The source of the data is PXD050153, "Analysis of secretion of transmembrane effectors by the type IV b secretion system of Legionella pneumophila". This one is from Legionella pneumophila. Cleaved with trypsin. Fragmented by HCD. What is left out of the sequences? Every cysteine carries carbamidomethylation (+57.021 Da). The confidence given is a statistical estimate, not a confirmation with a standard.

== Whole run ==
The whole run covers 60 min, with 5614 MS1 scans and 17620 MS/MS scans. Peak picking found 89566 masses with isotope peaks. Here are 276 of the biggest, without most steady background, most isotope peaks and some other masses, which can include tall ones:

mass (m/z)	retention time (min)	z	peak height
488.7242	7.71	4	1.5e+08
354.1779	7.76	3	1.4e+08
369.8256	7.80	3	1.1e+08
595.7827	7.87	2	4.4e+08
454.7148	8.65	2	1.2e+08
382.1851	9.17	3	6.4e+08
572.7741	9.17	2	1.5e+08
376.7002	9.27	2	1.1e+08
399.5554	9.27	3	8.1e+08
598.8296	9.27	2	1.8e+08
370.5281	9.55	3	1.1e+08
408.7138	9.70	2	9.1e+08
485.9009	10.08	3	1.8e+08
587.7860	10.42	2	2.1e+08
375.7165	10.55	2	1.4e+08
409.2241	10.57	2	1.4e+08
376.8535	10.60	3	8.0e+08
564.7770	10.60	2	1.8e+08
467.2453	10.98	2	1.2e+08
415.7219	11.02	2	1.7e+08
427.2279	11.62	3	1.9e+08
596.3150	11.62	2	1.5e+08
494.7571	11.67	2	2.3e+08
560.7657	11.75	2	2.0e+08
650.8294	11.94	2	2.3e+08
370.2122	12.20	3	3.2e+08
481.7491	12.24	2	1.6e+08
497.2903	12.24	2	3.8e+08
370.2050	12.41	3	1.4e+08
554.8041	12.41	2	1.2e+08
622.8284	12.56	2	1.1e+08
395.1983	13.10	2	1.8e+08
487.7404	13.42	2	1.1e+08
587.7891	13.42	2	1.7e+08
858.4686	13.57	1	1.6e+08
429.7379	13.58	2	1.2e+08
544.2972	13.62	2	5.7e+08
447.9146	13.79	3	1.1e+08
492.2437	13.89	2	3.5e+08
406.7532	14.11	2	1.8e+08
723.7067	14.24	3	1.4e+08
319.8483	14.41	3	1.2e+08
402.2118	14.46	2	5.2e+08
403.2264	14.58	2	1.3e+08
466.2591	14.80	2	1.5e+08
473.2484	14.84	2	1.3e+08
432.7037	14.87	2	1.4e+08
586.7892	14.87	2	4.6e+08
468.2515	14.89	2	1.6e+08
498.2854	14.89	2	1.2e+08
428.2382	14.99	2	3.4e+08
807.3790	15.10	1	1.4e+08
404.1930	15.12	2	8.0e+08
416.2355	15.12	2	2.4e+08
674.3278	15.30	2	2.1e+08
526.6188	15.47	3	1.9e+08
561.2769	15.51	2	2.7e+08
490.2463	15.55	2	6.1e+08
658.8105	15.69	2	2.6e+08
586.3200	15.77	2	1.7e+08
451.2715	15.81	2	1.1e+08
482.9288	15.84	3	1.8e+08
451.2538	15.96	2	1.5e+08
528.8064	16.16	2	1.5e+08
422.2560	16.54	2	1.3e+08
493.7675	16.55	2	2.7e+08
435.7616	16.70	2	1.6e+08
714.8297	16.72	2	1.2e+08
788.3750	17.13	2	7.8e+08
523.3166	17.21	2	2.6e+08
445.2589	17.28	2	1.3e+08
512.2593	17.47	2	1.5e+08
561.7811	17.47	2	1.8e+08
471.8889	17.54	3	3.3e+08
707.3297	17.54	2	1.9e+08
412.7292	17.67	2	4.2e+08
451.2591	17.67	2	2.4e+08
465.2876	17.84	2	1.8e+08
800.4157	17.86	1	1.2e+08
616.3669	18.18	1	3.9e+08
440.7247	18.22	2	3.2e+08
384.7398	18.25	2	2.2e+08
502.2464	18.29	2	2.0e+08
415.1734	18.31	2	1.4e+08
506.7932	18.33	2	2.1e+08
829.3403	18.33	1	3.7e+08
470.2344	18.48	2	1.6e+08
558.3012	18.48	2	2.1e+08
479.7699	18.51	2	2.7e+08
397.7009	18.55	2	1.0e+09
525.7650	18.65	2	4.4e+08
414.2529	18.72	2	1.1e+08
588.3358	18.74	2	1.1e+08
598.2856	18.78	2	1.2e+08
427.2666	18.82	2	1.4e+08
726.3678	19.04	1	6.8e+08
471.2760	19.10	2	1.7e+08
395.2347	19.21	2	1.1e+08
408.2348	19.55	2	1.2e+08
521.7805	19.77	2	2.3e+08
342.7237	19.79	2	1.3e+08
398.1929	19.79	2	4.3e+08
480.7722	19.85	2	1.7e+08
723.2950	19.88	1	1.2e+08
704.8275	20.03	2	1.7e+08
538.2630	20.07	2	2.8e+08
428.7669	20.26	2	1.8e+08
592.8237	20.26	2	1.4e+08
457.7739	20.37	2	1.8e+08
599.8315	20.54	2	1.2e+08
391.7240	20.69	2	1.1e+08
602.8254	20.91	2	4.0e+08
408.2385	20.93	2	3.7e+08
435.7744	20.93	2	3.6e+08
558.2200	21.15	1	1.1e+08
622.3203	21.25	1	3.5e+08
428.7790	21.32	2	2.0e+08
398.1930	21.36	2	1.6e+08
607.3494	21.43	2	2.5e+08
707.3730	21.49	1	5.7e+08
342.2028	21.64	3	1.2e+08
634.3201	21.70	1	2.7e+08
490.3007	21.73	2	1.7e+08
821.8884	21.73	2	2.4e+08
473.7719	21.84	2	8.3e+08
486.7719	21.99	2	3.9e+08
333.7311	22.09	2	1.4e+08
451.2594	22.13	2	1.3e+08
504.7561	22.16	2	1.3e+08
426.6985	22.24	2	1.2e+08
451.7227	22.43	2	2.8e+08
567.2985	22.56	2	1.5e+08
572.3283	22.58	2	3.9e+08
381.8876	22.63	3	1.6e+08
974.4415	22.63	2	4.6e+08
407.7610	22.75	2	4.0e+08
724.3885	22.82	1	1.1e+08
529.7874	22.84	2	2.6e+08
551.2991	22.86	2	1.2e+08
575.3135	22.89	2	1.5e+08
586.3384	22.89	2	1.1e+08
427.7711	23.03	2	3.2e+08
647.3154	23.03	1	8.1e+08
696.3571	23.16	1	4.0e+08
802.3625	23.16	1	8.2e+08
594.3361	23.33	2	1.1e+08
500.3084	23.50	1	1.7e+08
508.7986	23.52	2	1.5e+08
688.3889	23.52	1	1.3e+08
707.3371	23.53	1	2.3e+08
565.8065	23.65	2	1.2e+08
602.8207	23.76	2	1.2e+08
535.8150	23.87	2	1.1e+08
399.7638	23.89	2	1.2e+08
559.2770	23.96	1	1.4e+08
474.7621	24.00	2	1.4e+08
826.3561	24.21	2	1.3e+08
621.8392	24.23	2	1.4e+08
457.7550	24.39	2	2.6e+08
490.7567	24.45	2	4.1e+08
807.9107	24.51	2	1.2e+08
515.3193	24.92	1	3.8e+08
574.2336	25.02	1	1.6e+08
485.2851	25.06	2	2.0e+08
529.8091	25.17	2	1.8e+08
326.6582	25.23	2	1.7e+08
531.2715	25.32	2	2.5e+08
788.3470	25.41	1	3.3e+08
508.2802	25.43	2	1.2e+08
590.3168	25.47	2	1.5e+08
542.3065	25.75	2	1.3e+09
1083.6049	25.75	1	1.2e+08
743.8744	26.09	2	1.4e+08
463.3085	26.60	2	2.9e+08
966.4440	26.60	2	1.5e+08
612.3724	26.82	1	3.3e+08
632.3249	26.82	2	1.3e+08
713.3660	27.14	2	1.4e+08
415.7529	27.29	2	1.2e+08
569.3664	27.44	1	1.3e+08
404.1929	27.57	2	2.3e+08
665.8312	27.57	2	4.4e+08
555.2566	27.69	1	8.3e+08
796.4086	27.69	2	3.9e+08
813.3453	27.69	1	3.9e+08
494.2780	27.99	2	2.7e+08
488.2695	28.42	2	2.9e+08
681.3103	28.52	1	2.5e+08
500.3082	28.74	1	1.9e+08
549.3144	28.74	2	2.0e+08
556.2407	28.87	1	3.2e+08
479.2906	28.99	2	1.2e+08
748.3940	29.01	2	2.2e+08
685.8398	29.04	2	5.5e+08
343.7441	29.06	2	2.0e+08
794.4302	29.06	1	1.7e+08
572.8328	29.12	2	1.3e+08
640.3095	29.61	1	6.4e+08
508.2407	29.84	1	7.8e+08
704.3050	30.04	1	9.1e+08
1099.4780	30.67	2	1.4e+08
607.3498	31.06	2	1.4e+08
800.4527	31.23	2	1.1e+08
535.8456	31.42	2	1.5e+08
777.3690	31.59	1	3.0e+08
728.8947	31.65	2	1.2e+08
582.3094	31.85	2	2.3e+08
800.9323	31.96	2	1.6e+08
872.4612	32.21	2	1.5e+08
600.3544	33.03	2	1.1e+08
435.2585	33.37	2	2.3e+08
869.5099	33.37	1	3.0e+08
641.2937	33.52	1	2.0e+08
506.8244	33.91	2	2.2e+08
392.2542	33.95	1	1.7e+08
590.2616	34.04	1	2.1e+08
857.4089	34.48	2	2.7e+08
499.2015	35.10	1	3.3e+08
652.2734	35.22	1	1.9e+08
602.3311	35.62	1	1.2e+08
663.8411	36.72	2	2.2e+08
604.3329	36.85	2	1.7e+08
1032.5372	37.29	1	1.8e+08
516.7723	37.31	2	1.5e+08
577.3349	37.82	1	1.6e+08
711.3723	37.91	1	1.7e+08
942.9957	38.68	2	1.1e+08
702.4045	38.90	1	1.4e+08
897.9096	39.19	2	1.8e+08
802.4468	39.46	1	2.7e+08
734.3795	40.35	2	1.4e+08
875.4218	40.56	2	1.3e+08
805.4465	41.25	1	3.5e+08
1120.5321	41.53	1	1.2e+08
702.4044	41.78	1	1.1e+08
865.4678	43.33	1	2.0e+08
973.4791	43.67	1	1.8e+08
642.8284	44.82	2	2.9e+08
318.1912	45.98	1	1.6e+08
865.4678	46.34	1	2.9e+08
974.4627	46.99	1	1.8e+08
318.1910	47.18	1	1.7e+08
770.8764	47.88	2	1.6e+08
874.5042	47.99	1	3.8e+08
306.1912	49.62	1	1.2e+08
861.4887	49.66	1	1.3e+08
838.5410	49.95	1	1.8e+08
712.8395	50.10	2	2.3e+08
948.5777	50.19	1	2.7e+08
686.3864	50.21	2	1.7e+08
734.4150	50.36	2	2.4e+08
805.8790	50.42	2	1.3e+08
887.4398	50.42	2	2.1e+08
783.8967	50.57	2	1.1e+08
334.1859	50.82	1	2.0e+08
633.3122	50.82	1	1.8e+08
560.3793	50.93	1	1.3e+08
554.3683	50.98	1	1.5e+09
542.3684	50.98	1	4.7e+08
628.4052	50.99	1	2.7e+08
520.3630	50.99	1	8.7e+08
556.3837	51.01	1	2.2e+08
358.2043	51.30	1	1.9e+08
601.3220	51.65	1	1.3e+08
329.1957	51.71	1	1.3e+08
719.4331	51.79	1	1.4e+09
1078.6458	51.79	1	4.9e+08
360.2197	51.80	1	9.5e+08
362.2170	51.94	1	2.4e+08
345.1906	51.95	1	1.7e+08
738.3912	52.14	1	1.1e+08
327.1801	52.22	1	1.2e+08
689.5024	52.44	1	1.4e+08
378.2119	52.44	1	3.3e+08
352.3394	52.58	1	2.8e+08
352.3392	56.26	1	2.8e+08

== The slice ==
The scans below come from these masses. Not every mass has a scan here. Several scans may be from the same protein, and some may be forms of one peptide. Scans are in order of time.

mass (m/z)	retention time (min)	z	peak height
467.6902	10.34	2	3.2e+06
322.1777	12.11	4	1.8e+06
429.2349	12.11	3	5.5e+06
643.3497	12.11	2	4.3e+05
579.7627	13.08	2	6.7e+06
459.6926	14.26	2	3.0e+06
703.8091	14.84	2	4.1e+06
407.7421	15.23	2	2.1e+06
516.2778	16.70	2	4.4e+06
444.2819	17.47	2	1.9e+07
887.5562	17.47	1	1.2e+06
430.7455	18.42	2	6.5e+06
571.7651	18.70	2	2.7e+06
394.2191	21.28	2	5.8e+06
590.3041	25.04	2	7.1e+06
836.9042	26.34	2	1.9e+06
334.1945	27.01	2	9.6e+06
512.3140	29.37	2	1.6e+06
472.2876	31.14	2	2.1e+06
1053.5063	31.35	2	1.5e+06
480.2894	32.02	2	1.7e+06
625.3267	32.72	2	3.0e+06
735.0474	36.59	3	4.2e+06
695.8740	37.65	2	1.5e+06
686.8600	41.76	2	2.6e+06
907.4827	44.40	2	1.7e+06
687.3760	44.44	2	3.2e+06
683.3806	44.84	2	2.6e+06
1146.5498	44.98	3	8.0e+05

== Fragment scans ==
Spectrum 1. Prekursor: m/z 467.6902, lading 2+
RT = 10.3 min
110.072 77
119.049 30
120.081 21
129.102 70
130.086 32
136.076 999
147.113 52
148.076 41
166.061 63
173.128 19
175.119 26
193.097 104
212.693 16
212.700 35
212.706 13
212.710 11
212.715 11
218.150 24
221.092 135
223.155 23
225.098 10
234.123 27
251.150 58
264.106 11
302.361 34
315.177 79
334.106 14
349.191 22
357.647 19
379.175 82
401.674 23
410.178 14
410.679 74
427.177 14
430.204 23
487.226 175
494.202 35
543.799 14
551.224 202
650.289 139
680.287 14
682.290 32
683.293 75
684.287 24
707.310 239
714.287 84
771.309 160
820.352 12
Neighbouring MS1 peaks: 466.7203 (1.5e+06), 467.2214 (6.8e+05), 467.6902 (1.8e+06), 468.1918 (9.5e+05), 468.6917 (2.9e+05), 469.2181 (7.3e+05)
Interpretation: YGYGDGM(ox)R, 0.99
Protein: cellulase (JBJ86_07345, A0AAN5T0N3)
Assignments: 175.119 y1, 379.175 y3, 494.202 y4, 551.224 y5, 714.287 y6, 357.647 y6²⁺, 771.309 y7, 221.092 b2, 315.177 y3-CH4SO, 430.204 y4-CH4SO, 487.226 y5-CH4SO, 650.289 y6-CH4SO, 707.310 y7-CH4SO, 193.097 a2, 136.076 Imm-Y

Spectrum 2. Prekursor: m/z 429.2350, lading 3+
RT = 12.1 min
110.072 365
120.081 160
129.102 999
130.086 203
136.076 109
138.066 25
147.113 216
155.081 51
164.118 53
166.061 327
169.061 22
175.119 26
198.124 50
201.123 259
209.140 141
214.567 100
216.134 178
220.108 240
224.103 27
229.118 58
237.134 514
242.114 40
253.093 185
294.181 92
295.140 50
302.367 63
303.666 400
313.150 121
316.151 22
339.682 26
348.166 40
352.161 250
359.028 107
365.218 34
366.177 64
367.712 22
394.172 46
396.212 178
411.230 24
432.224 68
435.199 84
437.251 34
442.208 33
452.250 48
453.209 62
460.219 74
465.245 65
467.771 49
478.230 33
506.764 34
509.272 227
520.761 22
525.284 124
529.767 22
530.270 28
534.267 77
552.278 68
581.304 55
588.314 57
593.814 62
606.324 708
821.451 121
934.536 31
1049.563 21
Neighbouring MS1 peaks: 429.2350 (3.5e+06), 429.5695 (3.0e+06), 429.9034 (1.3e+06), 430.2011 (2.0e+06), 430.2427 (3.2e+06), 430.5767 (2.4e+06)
Interpretation: VHDLSKPGSAFK, 0.99
Protein: SDR family oxidoreductase (O6C86_07370, A0AAP3HCQ6)
Assignments: 147.113 y1, 294.181 y2, 365.218 y3, 452.250 y4, 509.272 y5, 606.324 y6, 303.666 y6²⁺, 367.712 y7²⁺, 821.451 y8, 411.230 y8²⁺, 934.536 y9, 467.771 y9²⁺, 1049.563 y10, 525.284 y10²⁺, 593.814 y11²⁺, 396.212 y11³⁺, 237.134 b2, 352.161 b3, 465.245 b4, 552.278 b5, 129.102 y1-H2O, 130.086 y1-NH3, 588.314 y6-H2O, 534.267 b5-H2O, 209.140 a2, 437.251 a4, 155.081 internal PG, 198.124 internal SK-H2O, 201.123 internal LS, 216.134 internal SK, 224.103 internal PGS-H2O, 229.118 internal DL, 242.114 internal PGS, 253.093 internal HD, 313.150 internal PGSA, 316.151 internal DLS, 366.177 internal HDL, 453.209 internal HDLS, 460.219 internal PGSAF, 110.072 Imm-H, 120.081 Imm-F

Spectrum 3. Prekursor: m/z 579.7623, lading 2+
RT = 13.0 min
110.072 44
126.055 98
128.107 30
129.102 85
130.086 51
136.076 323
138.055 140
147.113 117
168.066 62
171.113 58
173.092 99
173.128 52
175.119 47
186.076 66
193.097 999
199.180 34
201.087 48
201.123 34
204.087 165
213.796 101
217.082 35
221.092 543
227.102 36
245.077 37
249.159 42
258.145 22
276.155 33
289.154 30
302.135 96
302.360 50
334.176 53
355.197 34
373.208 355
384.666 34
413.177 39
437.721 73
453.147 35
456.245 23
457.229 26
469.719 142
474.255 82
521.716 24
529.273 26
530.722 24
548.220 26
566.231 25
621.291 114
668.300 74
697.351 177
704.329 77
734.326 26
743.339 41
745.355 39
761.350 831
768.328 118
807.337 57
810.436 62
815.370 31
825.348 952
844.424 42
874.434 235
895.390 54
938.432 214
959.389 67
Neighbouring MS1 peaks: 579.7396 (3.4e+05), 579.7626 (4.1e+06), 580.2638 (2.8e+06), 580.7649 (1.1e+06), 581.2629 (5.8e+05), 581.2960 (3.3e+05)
Interpretation: GYIGM(ox)M(ox)TPEK, 0.99
Protein: SDR family oxidoreductase (O6C86_07370, A0AAP3HCQ6)
Assignments: 147.113 y1, 276.155 y2, 373.208 y3, 474.255 y4, 621.291 y5, 768.328 y6, 384.666 y6²⁺, 825.348 y7, 413.177 y7²⁺, 938.432 y8, 469.719 y8²⁺, 221.092 b2, 334.176 b3, 129.102 y1-H2O, 130.086 y1-NH3, 258.145 y2-H2O, 355.197 y3-H2O, 456.245 y4-H2O, 457.229 y4-NH3, 704.329 y6-CH4SO, 761.350 y7-CH4SO, 807.337 y7-H2O, 874.434 y8-CH4SO, 437.721 y8-CH4SO²⁺, 193.097 a2, 171.113 internal IG, 227.102 internal PE, 453.147 internal GM(ox)M(ox)T, 136.076 Imm-Y

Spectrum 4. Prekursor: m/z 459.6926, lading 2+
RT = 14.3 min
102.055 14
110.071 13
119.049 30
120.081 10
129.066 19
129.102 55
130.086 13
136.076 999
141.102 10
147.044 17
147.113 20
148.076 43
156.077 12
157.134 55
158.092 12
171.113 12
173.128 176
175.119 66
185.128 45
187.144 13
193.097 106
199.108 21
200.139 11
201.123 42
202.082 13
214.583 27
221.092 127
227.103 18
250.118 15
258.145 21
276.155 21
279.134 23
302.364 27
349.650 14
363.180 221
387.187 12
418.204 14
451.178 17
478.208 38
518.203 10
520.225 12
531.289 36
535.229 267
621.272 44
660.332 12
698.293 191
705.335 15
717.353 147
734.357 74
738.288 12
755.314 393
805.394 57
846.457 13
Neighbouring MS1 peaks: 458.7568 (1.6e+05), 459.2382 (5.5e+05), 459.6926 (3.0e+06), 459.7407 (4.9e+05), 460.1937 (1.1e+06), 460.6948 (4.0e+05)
Against scan 1, the neutral mass is about 16.00 Da lighter. Recurring here: that scan's b2 and y1. Shifted by that mass, divided by the ion's charge: that scan's y3 to 363.180, y4 to 478.208, y5 to 535.229, y6 to 698.293, y6²⁺ to 349.650.
Interpretation: YGYGDGMR, 0.99
Protein: cellulase (JBJ86_07345, A0AAN5T0N3)
Assignments: 175.119 y1, 363.180 y3, 478.208 y4, 535.229 y5, 698.293 y6, 349.650 y6²⁺, 755.314 y7, 221.092 b2, 158.092 y1-NH3, 518.203 y5-NH3, 738.288 y7-NH3, 193.097 a2, 451.178 prec-NH3²⁺, 136.076 Imm-Y

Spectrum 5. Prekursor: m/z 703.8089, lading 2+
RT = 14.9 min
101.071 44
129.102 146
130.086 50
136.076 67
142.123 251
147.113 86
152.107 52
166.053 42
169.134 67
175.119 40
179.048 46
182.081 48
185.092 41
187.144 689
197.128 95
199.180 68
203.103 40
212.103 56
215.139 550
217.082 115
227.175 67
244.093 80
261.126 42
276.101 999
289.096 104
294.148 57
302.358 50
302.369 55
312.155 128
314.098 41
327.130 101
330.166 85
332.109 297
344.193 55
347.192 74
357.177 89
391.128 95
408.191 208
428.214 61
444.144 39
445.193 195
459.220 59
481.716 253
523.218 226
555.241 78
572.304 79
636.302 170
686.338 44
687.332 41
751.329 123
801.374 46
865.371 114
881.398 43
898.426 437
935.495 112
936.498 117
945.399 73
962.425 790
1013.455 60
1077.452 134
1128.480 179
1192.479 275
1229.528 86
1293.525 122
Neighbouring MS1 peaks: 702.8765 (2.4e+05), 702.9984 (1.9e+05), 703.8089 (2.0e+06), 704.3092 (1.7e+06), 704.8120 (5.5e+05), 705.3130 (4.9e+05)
Interpretation: ITDDPNDLDNM(ox)K, 0.99
Protein: TIGR02099 family protein (JBJ86_14820, A0AAP8XW49)
Assignments: 147.113 y1, 294.148 y2, 408.191 y3, 523.218 y4, 636.302 y5, 751.329 y6, 865.371 y7, 962.425 y8, 481.716 y8²⁺, 1077.452 y9, 1192.479 y10, 1293.525 y11, 215.139 b2, 330.166 b3, 445.193 b4, 129.102 y1-H2O, 130.086 y1-NH3, 344.193 y3-CH4SO, 459.220 y4-CH4SO, 572.304 y5-CH4SO, 687.332 y6-CH4SO, 801.374 y7-CH4SO, 898.426 y8-CH4SO, 945.399 y8-NH3, 1013.455 y9-CH4SO, 1128.480 y10-CH4SO, 1229.528 y11-CH4SO, 197.128 b2-H2O, 312.155 b3-H2O, 187.144 a2, 212.103 internal PN, 217.082 internal TD, 314.098 internal TDD-H2O, 327.130 internal DPN, 332.109 internal TDD, 555.241 internal PNDLD

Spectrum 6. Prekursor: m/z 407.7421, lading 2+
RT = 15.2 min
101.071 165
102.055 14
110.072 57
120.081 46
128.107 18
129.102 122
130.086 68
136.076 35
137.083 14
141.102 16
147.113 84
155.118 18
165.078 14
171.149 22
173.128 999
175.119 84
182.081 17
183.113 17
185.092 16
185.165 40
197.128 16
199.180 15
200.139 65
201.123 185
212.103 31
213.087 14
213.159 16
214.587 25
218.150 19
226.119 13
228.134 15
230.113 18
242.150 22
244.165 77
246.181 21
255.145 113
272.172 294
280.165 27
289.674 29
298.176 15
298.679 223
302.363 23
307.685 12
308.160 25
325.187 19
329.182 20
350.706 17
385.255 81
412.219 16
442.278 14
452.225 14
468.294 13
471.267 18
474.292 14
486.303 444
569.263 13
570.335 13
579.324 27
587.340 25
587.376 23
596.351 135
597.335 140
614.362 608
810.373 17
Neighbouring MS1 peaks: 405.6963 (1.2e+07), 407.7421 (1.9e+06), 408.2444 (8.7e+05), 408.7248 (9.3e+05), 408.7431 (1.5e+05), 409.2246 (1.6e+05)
Interpretation: SLQTIPR, 0.99
Protein: TIGR02099 family protein (JBJ86_14820, A0AAP8XW49)
Assignments: 175.119 y1, 272.172 y2, 385.255 y3, 486.303 y4, 614.362 y5, 307.685 y5²⁺, 201.123 b2, 329.182 b3, 255.145 y2-NH3, 468.294 y4-H2O, 596.351 y5-H2O, 597.335 y5-NH3, 298.679 y5-H2O²⁺, 183.113 b2-H2O, 412.219 b4-H2O, 173.128 a2, 212.103 internal QT-H2O, 230.113 internal QT, 242.150 internal LQ, 101.071 Imm-Q

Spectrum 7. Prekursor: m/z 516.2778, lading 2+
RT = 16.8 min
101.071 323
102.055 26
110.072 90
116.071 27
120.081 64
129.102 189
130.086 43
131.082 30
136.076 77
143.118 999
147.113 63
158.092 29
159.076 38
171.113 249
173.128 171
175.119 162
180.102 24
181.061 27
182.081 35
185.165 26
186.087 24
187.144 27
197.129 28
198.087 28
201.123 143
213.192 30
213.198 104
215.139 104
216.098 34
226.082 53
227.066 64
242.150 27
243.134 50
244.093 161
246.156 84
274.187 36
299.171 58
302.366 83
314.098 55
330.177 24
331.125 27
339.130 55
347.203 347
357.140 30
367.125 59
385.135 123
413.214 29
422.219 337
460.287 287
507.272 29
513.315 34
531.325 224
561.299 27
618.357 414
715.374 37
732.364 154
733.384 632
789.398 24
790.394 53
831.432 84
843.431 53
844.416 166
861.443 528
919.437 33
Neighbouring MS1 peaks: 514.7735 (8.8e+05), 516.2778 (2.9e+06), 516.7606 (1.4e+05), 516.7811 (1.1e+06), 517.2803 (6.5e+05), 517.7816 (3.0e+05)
Interpretation: GIQDSALTAR, 0.99
Protein: TIGR02099 family protein (JBJ86_14820, A0AAP8XW49)
Assignments: 175.119 y1, 246.156 y2, 347.203 y3, 460.287 y4, 531.325 y5, 618.357 y6, 733.384 y7, 861.443 y8, 171.113 b2, 299.171 b3, 158.092 y1-NH3, 330.177 y3-NH3, 513.315 y5-H2O, 715.374 y7-H2O, 843.431 y8-H2O, 844.416 y8-NH3, 422.219 y8-H2O²⁺, 143.118 a2, 507.272 prec-H2O²⁺, 131.082 internal SA-CO, 159.076 internal SA, 187.144 internal LT-CO, 197.129 internal LT-H2O, 215.139 internal LT, 216.098 internal QD-CO, 242.150 internal IQ, 244.093 internal QD, 331.125 internal QDS, 101.071 Imm-Q

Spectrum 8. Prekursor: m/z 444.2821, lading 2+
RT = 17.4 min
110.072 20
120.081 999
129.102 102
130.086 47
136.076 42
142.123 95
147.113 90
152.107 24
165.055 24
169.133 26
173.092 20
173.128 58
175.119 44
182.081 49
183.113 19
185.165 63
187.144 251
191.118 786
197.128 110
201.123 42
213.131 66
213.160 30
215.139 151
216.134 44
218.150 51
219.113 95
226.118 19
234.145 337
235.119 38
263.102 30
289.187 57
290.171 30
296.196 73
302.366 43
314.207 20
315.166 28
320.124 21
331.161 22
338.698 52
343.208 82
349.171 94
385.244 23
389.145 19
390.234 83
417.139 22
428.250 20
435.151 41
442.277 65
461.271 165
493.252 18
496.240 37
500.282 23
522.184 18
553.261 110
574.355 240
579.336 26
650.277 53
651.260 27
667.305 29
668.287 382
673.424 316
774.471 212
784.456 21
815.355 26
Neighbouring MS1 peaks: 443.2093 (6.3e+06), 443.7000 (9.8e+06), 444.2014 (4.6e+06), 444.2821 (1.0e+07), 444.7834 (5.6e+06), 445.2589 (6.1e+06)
Interpretation: ITVIATAAK, 0.99
Protein: cellulase (JBJ86_07345, A0AAN5T0N3)
Assignments: 147.113 y1, 218.150 y2, 289.187 y3, 390.234 y4, 461.271 y5, 574.355 y6, 673.424 y7, 774.471 y8, 215.139 b2, 314.207 b3, 129.102 y1-H2O, 130.086 y1-NH3, 201.123 y2-NH3, 197.128 b2-H2O, 296.196 b3-H2O, 187.144 a2, 315.166 internal ATAA, 385.244 internal TVIA

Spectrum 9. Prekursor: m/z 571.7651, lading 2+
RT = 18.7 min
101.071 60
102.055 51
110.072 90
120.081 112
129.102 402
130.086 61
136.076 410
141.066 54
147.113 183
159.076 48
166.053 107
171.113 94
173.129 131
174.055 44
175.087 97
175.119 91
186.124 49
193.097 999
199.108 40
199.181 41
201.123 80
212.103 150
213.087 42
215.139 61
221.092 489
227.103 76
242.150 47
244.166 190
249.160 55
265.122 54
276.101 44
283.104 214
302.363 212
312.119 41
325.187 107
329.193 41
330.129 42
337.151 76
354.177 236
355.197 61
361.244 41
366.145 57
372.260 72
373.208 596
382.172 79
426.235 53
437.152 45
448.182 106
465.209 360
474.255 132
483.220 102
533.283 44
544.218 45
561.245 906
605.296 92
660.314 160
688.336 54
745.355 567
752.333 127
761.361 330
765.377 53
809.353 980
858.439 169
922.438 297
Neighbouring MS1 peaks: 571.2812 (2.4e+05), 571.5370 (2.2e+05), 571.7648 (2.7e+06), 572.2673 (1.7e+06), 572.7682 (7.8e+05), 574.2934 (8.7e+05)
Compared with scan 3, the neutral mass is about 15.99 Da lighter. Shared peaks include scan 3's b2, y1, y3 and y4. Shifted by that mass: scan 3's y5 to 605.296, y6 to 752.333, y7 to 809.353, y8 to 922.438.
Interpretation: GYIGM(ox)MTPEK, 0.90; or GYIGMM(ox)TPEK, 0.05
Protein: SDR family oxidoreductase (O6C86_07370, A0AAP3HCQ6)
Assignments (first sequence): 147.113 y1, 373.208 y3, 474.255 y4, 605.296 y5, 752.333 y6, 809.353 y7, 922.438 y8, 221.092 b2, 129.102 y1-H2O, 130.086 y1-NH3, 355.197 y3-H2O, 688.336 y6-CH4SO, 745.355 y7-CH4SO, 858.439 y8-CH4SO, 193.097 a2, 171.113 internal IG, 199.108 internal TP, 227.103 internal PE, 437.152 internal GM(ox)MT, 102.055 Imm-E, 136.076 Imm-Y

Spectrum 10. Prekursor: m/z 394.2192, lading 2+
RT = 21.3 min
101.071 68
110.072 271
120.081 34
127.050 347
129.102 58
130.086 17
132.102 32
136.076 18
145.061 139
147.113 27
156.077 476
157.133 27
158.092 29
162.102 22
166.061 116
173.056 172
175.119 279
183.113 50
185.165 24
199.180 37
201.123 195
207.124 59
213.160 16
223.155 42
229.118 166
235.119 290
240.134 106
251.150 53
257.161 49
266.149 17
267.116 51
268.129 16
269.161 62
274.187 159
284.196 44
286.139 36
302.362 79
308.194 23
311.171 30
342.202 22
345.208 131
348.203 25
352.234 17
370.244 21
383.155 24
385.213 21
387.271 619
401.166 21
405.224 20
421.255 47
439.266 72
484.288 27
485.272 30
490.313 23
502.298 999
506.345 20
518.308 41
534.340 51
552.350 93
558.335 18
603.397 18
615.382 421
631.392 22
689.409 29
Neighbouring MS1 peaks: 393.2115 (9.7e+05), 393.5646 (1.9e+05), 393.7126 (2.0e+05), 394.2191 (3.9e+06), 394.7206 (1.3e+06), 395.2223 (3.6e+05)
Interpretation: GDLDLVR, 0.98
Protein: TIGR02099 family protein (JBJ86_14820, A0AAP8XW49)
Assignments: 175.119 y1, 274.187 y2, 387.271 y3, 502.298 y4, 615.382 y5, 308.194 y5²⁺, 173.056 b2, 286.139 b3, 401.166 b4, 158.092 y1-NH3, 257.161 y2-NH3, 370.244 y3-NH3, 484.288 y4-H2O, 485.272 y4-NH3, 268.129 b3-H2O, 383.155 b4-H2O, 145.061 a2, 385.213 prec-H2O²⁺, 185.165 internal LV-CO, 201.123 internal DL-CO, 213.160 internal LV, 229.118 internal DL, 342.202 internal LDL

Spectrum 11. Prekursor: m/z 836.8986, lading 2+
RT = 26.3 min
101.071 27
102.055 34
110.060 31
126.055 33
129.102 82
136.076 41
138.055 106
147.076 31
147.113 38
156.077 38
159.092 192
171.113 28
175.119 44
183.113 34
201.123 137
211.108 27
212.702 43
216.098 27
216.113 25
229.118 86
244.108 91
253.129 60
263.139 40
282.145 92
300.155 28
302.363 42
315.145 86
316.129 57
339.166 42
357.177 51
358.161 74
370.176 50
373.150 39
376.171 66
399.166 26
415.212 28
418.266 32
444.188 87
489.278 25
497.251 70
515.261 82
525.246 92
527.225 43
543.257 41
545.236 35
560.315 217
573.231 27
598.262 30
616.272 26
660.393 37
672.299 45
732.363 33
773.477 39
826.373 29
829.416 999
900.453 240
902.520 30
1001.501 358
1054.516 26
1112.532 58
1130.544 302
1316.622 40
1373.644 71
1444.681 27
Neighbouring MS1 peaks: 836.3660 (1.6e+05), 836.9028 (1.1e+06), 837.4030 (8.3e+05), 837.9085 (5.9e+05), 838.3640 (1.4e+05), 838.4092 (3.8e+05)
Interpretation: EVAGWETAPGDASNLR, 0.99
Protein: cellulase (JBJ86_07345, A0AAN5T0N3)
Assignments: 175.119 y1, 489.278 y4, 560.315 y5, 732.363 y7, 829.416 y8, 415.212 y8²⁺, 900.453 y9, 1001.501 y10, 1130.544 y11, 1316.622 y12, 1373.644 y13, 1444.681 y14, 229.118 b2, 300.155 b3, 357.177 b4, 543.257 b5, 672.299 b6, 1112.532 y11-H2O, 211.108 b2-H2O, 282.145 b3-H2O, 339.166 b4-H2O, 525.246 b5-H2O, 826.373 b8-H2O, 102.055 a1, 201.123 a2, 515.261 a5, 171.113 internal VA, 216.113 internal GW-CO, 244.108 internal GW, 315.145 internal AGW, 316.129 internal WE, 373.150 internal GWE, 444.188 internal AGWE, 159.092 Imm-W

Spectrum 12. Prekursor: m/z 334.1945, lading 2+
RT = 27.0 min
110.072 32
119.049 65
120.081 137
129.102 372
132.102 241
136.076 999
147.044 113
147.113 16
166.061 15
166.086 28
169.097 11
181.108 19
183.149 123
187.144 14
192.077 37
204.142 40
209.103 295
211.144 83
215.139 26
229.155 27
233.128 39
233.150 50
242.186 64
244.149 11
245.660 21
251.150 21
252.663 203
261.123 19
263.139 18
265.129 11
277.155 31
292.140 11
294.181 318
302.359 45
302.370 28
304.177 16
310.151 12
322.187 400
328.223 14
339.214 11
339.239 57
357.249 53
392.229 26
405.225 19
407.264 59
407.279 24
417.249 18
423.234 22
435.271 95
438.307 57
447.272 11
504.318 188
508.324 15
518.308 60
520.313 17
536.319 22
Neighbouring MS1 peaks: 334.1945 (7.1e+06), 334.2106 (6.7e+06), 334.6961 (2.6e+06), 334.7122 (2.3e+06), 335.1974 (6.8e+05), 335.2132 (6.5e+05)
Interpretation: unidentified

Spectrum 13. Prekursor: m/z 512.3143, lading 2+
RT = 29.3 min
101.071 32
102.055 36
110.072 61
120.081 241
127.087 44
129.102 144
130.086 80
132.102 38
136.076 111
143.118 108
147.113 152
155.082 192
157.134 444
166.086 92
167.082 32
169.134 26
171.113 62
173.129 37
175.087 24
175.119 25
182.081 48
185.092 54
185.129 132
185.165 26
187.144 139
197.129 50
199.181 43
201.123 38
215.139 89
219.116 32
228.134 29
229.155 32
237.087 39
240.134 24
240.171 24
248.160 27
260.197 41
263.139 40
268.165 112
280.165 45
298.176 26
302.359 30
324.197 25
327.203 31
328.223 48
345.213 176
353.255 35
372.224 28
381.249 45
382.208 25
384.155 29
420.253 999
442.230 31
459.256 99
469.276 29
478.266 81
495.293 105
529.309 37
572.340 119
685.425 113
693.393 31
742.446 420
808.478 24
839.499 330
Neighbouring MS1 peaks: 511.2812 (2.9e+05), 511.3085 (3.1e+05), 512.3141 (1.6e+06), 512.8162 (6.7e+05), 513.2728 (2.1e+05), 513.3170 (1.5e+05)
Interpretation: ALPGLLNPTK, 0.99
Protein: Calcium/sodium antiporter (JBJ86_05440, A0AAN5T149)
Assignments: 147.113 y1, 248.160 y2, 345.213 y3, 459.256 y4, 572.340 y5, 685.425 y6, 742.446 y7, 839.499 y8, 420.253 y8²⁺, 185.129 b2, 129.102 y1-H2O, 130.086 y1-NH3, 327.203 y3-H2O, 442.230 y4-NH3, 157.134 a2, 127.087 internal PG-CO, 143.118 internal GL-CO, 155.082 internal PG, 171.113 internal GL, 228.134 internal LN, 268.165 internal LPG, 381.249 internal LPGL, 495.293 internal PGLLN

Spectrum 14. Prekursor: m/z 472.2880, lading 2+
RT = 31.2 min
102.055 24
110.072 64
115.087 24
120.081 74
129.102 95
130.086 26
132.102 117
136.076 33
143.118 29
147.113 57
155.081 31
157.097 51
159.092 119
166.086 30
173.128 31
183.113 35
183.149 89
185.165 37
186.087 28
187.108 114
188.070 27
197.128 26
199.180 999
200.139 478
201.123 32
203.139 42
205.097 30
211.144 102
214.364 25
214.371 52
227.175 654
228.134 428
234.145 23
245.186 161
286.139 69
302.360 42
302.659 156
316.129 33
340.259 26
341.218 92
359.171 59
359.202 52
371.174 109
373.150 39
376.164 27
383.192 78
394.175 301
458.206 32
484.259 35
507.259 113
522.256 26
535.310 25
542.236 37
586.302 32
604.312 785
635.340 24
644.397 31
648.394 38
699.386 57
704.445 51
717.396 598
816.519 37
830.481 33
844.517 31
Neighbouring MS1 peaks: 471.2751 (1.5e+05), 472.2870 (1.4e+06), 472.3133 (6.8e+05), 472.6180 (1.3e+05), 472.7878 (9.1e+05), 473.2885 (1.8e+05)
Interpretation: LILPICSK, 0.99
Protein: Calcium/sodium antiporter (JBJ86_05440, A0AAN5T149)
Assignments: 147.113 y1, 234.145 y2, 394.175 y3, 507.259 y4, 604.312 y5, 302.659 y5²⁺, 717.396 y6, 359.202 y6²⁺, 830.481 y7, 227.175 b2, 340.259 b3, 129.102 y1-H2O, 130.086 y1-NH3, 376.164 y3-H2O, 586.302 y5-H2O, 699.386 y6-H2O, 199.180 a2, 183.149 internal LP-CO, 211.144 internal LP, 371.174 internal PIC, 458.206 internal PICS, 484.259 internal LPIC

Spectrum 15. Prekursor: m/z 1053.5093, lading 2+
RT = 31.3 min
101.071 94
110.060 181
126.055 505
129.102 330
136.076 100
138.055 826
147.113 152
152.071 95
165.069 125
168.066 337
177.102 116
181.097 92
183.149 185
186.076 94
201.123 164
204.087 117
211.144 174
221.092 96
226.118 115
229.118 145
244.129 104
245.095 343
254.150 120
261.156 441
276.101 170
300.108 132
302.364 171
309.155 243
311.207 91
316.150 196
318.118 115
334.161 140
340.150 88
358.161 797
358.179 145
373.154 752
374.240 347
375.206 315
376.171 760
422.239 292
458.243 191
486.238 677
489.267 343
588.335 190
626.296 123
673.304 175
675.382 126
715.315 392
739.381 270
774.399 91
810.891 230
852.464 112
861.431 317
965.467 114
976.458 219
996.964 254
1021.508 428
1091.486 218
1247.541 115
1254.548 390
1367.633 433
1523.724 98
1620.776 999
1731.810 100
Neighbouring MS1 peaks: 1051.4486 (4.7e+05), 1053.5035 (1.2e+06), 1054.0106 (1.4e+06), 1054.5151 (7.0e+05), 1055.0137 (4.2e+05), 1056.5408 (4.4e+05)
Interpretation: LPM(ox)QPGVLYDDSGEVDLNK, 0.99
Protein: cellulase (JBJ86_07345, A0AAN5T0N3)
Assignments: 147.113 y1, 261.156 y2, 374.240 y3, 489.267 y4, 588.335 y5, 774.399 y7, 861.431 y8, 976.458 y9, 1091.486 y10, 1254.548 y11, 1367.633 y12, 1523.724 y14, 1620.776 y15, 810.891 y15²⁺, 996.964 y18²⁺, 211.144 b2, 358.179 b3, 486.238 b4, 739.381 b7, 852.464 b8, 129.102 y1-H2O, 244.129 y2-NH3, 1731.810 y16-NH3, 422.239 b4-CH4SO, 675.382 b7-CH4SO, 183.149 a2, 458.243 a4, 1021.508 prec-CH4SO²⁺, 201.123 internal EV-CO, 226.118 internal QP, 229.118 internal EV, 245.095 internal PM(ox), 254.150 internal PGV, 276.101 internal M(ox)Q, 373.154 internal PM(ox)Q, 626.296 internal PM(ox)QPGV, 101.071 Imm-Q, 136.076 Imm-Y

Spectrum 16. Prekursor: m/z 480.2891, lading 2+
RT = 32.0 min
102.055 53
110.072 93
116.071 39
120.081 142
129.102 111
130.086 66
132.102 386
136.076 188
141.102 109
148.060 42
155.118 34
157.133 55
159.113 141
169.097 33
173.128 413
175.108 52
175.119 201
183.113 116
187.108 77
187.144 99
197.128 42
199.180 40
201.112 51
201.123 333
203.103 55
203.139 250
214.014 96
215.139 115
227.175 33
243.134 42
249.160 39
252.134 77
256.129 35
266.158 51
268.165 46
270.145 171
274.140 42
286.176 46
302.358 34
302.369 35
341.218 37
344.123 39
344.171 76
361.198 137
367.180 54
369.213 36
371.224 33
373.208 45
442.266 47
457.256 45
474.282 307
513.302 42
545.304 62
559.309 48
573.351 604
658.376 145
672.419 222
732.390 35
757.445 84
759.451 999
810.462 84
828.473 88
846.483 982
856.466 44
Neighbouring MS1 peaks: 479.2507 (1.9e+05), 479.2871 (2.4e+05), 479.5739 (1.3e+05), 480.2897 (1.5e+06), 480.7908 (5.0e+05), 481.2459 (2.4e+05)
Interpretation: ISSVVLWR, 0.99
Protein: Calcium/sodium antiporter (JBJ86_05440, A0AAN5T149)
Assignments: 175.119 y1, 361.198 y2, 474.282 y3, 573.351 y4, 672.419 y5, 759.451 y6, 846.483 y7, 201.123 b2, 344.171 y2-NH3, 457.256 y3-NH3, 371.224 y6-H2O²⁺, 828.473 y7-H2O, 183.113 b2-H2O, 270.145 b3-H2O, 369.213 b4-H2O, 173.128 a2, 159.113 internal SV-CO, 169.097 internal SV-H2O, 187.108 internal SV, 256.129 internal SSV-H2O, 268.165 internal SVV-H2O, 274.140 internal SSV, 286.176 internal SVV, 373.208 internal SSVV

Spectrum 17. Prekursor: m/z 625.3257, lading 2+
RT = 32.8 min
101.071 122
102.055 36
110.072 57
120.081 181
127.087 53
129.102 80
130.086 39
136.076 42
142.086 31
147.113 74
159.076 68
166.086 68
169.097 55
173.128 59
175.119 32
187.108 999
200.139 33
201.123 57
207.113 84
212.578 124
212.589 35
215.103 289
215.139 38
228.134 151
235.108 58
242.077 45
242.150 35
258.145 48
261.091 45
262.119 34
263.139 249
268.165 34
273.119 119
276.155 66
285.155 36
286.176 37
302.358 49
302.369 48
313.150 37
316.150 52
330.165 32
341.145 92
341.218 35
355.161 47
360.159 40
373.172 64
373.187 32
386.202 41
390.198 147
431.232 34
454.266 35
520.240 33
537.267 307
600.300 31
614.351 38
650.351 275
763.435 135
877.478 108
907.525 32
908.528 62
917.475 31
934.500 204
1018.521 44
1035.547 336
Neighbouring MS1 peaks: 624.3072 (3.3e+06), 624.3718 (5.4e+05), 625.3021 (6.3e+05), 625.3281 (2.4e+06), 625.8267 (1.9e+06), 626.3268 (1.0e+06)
Interpretation: DVTGNLLFNEK, 0.99
Protein: TIGR02099 family protein (JBJ86_14820, A0AAP8XW49)
Assignments: 147.113 y1, 276.155 y2, 390.198 y3, 537.267 y4, 650.351 y5, 763.435 y6, 877.478 y7, 934.500 y8, 1035.547 y9, 215.103 b2, 316.150 b3, 373.172 b4, 600.300 b6, 129.102 y1-H2O, 130.086 y1-NH3, 258.145 y2-H2O, 520.240 y4-NH3, 917.475 y8-NH3, 1018.521 y9-NH3, 355.161 b4-H2O, 187.108 a2, 159.076 internal TG, 173.128 internal VT-CO, 200.139 internal NL-CO, 201.123 internal VT, 228.134 internal NL, 262.119 internal FN, 273.119 internal TGN, 285.155 internal GNL, 341.218 internal NLL, 386.202 internal TGNL, 102.055 Imm-E, 120.081 Imm-F

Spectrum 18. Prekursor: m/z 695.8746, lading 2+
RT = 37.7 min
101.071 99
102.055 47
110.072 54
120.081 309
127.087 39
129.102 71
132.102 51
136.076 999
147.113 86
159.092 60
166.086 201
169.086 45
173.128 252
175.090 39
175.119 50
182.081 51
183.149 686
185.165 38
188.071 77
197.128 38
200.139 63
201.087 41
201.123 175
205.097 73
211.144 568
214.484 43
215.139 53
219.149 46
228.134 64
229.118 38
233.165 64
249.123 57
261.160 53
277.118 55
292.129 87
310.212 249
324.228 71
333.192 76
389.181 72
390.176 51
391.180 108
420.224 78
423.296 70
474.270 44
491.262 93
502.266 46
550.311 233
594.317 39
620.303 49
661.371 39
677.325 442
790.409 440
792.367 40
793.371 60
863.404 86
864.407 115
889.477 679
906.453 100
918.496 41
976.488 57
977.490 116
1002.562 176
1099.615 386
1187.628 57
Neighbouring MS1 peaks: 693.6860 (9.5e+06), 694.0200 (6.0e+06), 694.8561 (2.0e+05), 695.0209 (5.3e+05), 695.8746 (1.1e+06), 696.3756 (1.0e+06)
Interpretation: AGYPIVLGEASWK, 0.99
Protein: cellulase (JBJ86_07345, A0AAN5T0N3)
Assignments: 147.113 y1, 333.192 y2, 420.224 y3, 491.262 y4, 620.303 y5, 677.325 y6, 790.409 y7, 889.477 y8, 1002.562 y9, 1099.615 y10, 550.311 y10²⁺, 292.129 b3, 389.181 b4, 502.266 b5, 129.102 y1-H2O, 101.071 a2, 474.270 a5, 183.149 internal PI-CO, 201.087 internal EA, 211.144 internal PI, 310.212 internal PIV, 423.296 internal PIVL, 102.055 Imm-E, 136.076 Imm-Y, 159.092 Imm-W

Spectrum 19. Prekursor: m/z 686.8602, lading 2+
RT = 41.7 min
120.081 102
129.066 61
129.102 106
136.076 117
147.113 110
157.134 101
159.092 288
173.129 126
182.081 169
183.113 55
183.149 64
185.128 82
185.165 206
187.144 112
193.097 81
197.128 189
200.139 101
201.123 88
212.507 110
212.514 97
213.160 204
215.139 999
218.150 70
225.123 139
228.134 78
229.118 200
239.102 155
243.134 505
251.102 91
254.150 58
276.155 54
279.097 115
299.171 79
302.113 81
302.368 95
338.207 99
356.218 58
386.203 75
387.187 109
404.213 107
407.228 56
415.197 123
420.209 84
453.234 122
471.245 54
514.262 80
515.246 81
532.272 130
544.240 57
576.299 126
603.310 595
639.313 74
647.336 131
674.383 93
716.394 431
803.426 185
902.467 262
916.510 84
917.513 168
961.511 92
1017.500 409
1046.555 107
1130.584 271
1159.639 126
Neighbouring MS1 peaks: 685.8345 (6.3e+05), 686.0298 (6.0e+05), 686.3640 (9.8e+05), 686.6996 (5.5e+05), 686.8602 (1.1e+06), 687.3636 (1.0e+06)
Interpretation: EILDWLAQQEK, 0.99
Protein: TIGR02099 family protein (JBJ86_14820, A0AAP8XW49)
Assignments: 147.113 y1, 276.155 y2, 404.213 y3, 532.272 y4, 603.310 y5, 716.394 y6, 902.467 y7, 1017.500 y8, 1130.584 y9, 243.134 b2, 356.218 b3, 471.245 b4, 129.102 y1-H2O, 386.203 y3-H2O, 387.187 y3-NH3, 514.262 y4-H2O, 515.246 y4-NH3, 225.123 b2-H2O, 338.207 b3-H2O, 453.234 b4-H2O, 639.313 b5-H2O, 215.139 a2, 157.134 internal LA-CO, 185.128 internal LA, 201.123 internal LD-CO, 229.118 internal LD, 302.113 internal DW, 415.197 internal LDW, 159.092 Imm-W

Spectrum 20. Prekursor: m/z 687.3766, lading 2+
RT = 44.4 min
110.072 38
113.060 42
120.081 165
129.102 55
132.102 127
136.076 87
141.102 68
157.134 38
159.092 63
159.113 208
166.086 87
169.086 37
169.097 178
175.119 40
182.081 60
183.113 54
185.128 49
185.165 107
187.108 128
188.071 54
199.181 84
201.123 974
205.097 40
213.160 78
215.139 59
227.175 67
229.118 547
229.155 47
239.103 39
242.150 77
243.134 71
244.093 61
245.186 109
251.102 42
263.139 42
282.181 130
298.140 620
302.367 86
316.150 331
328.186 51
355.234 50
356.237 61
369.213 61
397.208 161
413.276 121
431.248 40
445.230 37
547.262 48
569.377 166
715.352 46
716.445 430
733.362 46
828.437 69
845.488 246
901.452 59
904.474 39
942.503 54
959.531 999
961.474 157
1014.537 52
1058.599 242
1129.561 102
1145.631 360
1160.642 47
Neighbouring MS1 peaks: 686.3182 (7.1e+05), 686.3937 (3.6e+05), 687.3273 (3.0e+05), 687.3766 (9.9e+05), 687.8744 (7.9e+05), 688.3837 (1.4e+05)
Interpretation: DLSVNEFRPAIL, 0.99
Protein: Calcium/sodium antiporter (JBJ86_05440, A0AAN5T149)
Assignments: 132.102 y1, 245.186 y2, 413.276 y4, 569.377 y5, 716.445 y6, 845.488 y7, 959.531 y8, 1058.599 y9, 1145.631 y10, 229.118 b2, 316.150 b3, 961.474 b8, 1129.561 b10, 227.175 y2-H2O, 942.503 y8-NH3, 298.140 b3-H2O, 397.208 b4-H2O, 201.123 a2, 141.102 internal PA-CO, 157.134 internal AI-CO, 159.113 internal SV-CO, 169.097 internal PA, 185.128 internal AI, 187.108 internal SV, 244.093 internal NE, 282.181 internal PAI, 547.262 internal NEFR, 120.081 Imm-F

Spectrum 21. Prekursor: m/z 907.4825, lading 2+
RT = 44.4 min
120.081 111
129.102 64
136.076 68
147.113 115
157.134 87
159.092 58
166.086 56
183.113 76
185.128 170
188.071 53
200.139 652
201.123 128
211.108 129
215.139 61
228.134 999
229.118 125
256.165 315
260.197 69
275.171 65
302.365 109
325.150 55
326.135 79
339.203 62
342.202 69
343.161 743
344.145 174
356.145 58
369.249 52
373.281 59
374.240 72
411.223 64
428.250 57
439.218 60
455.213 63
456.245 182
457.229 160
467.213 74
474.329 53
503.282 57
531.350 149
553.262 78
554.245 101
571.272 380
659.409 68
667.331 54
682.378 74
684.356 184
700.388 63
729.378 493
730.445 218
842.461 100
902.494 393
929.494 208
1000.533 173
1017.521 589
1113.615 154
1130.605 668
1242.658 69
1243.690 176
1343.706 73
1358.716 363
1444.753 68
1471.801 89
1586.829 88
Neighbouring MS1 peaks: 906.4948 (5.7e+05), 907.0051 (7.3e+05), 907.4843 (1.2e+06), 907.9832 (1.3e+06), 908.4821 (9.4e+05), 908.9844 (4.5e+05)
Interpretation: NLDIDIIDGDAQGTLLK, 0.99
Protein: TIGR02099 family protein (JBJ86_14820, A0AAP8XW49)
Assignments: 147.113 y1, 260.197 y2, 373.281 y3, 474.329 y4, 531.350 y5, 659.409 y6, 730.445 y7, 902.494 y9, 1017.521 y10, 1130.605 y11, 1243.690 y12, 1358.716 y13, 1471.801 y14, 1586.829 y15, 228.134 b2, 343.161 b3, 456.245 b4, 571.272 b5, 684.356 b6, 129.102 y1-H2O, 211.108 b2-NH3, 325.150 b3-H2O, 326.135 b3-NH3, 439.218 b4-NH3, 553.262 b5-H2O, 554.245 b5-NH3, 667.331 b6-NH3, 200.139 a2, 428.250 a4, 201.123 internal LD-CO, 215.139 internal TL, 229.118 internal LD, 342.202 internal LDI, 344.145 internal DID, 457.229 internal LDID

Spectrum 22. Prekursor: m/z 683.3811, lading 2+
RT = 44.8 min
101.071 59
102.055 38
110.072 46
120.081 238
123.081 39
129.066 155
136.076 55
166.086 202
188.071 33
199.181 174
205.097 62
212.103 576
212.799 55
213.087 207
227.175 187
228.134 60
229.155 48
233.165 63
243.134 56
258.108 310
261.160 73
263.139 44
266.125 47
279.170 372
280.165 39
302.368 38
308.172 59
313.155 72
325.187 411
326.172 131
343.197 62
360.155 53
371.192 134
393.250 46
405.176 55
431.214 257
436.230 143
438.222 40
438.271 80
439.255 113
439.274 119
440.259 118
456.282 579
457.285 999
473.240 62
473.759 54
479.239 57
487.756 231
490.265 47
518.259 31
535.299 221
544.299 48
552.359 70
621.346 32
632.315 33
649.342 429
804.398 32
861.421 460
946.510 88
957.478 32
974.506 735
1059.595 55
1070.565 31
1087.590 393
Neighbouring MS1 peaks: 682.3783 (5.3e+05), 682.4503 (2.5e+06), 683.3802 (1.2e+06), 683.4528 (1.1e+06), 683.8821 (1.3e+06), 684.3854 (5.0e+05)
Interpretation: AVHQVNPDLLLF, 0.99
Protein: cellulase (JBJ86_07345, A0AAN5T0N3)
Assignments: 166.086 y1, 279.170 y2, 308.172 b3, 436.230 b4, 535.299 b5, 649.342 b6, 861.421 b8, 431.214 b8²⁺, 974.506 b9, 487.756 b9²⁺, 1087.590 b10, 544.299 b10²⁺, 261.160 y2-H2O, 632.315 b6-NH3, 957.478 b9-NH3, 479.239 b9-NH3²⁺, 1070.565 b10-NH3, 621.346 a6, 946.510 a9, 1059.595 a10, 199.181 internal LL-CO, 212.103 internal NP, 213.087 internal PD, 227.175 internal LL, 228.134 internal QV, 266.125 internal HQ, 326.172 internal PDL, 439.255 internal PDLL, 101.071 Imm-Q, 110.072 Imm-H, 120.081 Imm-F

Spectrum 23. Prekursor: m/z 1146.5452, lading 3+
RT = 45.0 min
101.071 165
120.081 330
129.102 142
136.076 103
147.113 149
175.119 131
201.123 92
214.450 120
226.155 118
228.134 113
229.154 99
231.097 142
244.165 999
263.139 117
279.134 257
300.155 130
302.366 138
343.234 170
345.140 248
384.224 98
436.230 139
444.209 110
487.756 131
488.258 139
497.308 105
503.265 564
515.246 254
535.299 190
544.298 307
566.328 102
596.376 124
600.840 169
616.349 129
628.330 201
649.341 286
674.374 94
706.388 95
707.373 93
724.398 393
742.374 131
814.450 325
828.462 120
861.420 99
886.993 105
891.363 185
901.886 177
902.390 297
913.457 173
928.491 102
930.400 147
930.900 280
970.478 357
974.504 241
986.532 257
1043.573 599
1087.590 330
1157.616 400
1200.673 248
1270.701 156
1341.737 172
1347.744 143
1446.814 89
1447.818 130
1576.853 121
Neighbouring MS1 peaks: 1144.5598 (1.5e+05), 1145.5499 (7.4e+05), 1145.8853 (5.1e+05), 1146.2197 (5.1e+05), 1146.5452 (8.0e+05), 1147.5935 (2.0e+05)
Interpretation: AVHQVNPDLLLFVEGPGGGN(deam)DDM(ox)DNPTICVPK with an M+2 precursor, 0.55; or AVHQVNPDLLLFVEGPGGGNDDM(ox)DNPTICVPK with an M+3 precursor, 0.30
Protein: cellulase (JBJ86_07345, A0AAN5T0N3)
Assignments (first sequence): 147.113 y1, 244.165 y2, 343.234 y3, 503.265 y4, 616.349 y5, 814.450 y7, 928.491 y8, 436.230 b4, 535.299 b5, 649.341 b6, 861.420 b8, 974.504 b9, 487.756 b9²⁺, 1087.590 b10, 544.298 b10²⁺, 1200.673 b11, 600.840 b11²⁺, 1347.744 b12, 674.374 b12²⁺, 1446.814 b13, 129.102 y1-H2O, 226.155 y2-H2O, 228.134 internal QV, 101.071 Imm-Q, 120.081 Imm-F, 488.258 b9²⁺ 13C, 1447.818 b13 13C

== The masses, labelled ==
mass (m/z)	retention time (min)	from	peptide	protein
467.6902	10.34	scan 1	YGYGDGM(ox)R	cellulase (A0AAN5T0N3)
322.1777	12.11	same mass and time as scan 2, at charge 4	VHDLSKPGSAFK	SDR family oxidoreductase (A0AAP3HCQ6)
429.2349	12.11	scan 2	VHDLSKPGSAFK	SDR family oxidoreductase (A0AAP3HCQ6)
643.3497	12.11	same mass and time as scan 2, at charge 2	VHDLSKPGSAFK	SDR family oxidoreductase (A0AAP3HCQ6)
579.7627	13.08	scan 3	GYIGM(ox)M(ox)TPEK	SDR family oxidoreductase (A0AAP3HCQ6)
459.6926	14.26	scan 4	YGYGDGMR	cellulase (A0AAN5T0N3)
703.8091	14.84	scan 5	ITDDPNDLDNM(ox)K	TIGR02099 family protein (A0AAP8XW49)
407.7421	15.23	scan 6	SLQTIPR	TIGR02099 family protein (A0AAP8XW49)
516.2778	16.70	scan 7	GIQDSALTAR	TIGR02099 family protein (A0AAP8XW49)
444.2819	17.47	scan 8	ITVIATAAK	cellulase (A0AAN5T0N3)
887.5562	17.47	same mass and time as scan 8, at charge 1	ITVIATAAK	cellulase (A0AAN5T0N3)
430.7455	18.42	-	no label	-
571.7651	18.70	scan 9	GYIGM(ox)MTPEK (site uncertain)	SDR family oxidoreductase (A0AAP3HCQ6)
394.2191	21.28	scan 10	GDLDLVR	TIGR02099 family protein (A0AAP8XW49)
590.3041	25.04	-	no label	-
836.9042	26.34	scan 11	EVAGWETAPGDASNLR	cellulase (A0AAN5T0N3)
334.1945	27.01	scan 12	no label	-
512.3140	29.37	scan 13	ALPGLLNPTK	Calcium/sodium antiporter (A0AAN5T149)
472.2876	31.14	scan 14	LILPICSK	Calcium/sodium antiporter (A0AAN5T149)
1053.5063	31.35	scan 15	LPM(ox)QPGVLYDDSGEVDLNK	cellulase (A0AAN5T0N3)
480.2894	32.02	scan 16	ISSVVLWR	Calcium/sodium antiporter (A0AAN5T149)
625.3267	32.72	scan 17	DVTGNLLFNEK	TIGR02099 family protein (A0AAP8XW49)
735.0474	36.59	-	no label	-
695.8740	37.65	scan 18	AGYPIVLGEASWK	cellulase (A0AAN5T0N3)
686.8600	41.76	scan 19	EILDWLAQQEK	TIGR02099 family protein (A0AAP8XW49)
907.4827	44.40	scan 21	NLDIDIIDGDAQGTLLK	TIGR02099 family protein (A0AAP8XW49)
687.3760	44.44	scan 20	DLSVNEFRPAIL	Calcium/sodium antiporter (A0AAN5T149)
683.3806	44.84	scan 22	AVHQVNPDLLLF	cellulase (A0AAN5T0N3)
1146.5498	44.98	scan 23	AVHQVNPDLLLFVEGPGGGN(deam)DDM(ox)DNPTICVPK with an M+2 precursor (uncertain)	cellulase (A0AAN5T0N3)

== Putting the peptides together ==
- Scans 1, 4, 8, 11, 15, 18, 22 and 23: 7 peptides of cellulase (JBJ86_07345, A0AAN5T0N3). These scans cover residues 103-121, 179-186, 240-280, 377-392 and 403-415 of its 476 residues.
- Scans 2, 3 and 9: 2 peptides of SDR family oxidoreductase (O6C86_07370, A0AAP3HCQ6). These scans cover residues 56-67 and 201-210 of its 259 residues.
- Scans 5, 6, 7, 10, 17, 19 and 21: 7 peptides of TIGR02099 family protein (JBJ86_14820, A0AAP8XW49). These scans cover residues 153-163, 595-611, 708-728, 785-796, 1140-1146 and 1194-1200 of its 1273 residues.
- Scans 13, 14, 16 and 20: 4 peptides of Calcium/sodium antiporter (JBJ86_05440, A0AAN5T149). These scans cover residues 153-164, 181-188 and 254-271 of its 319 residues.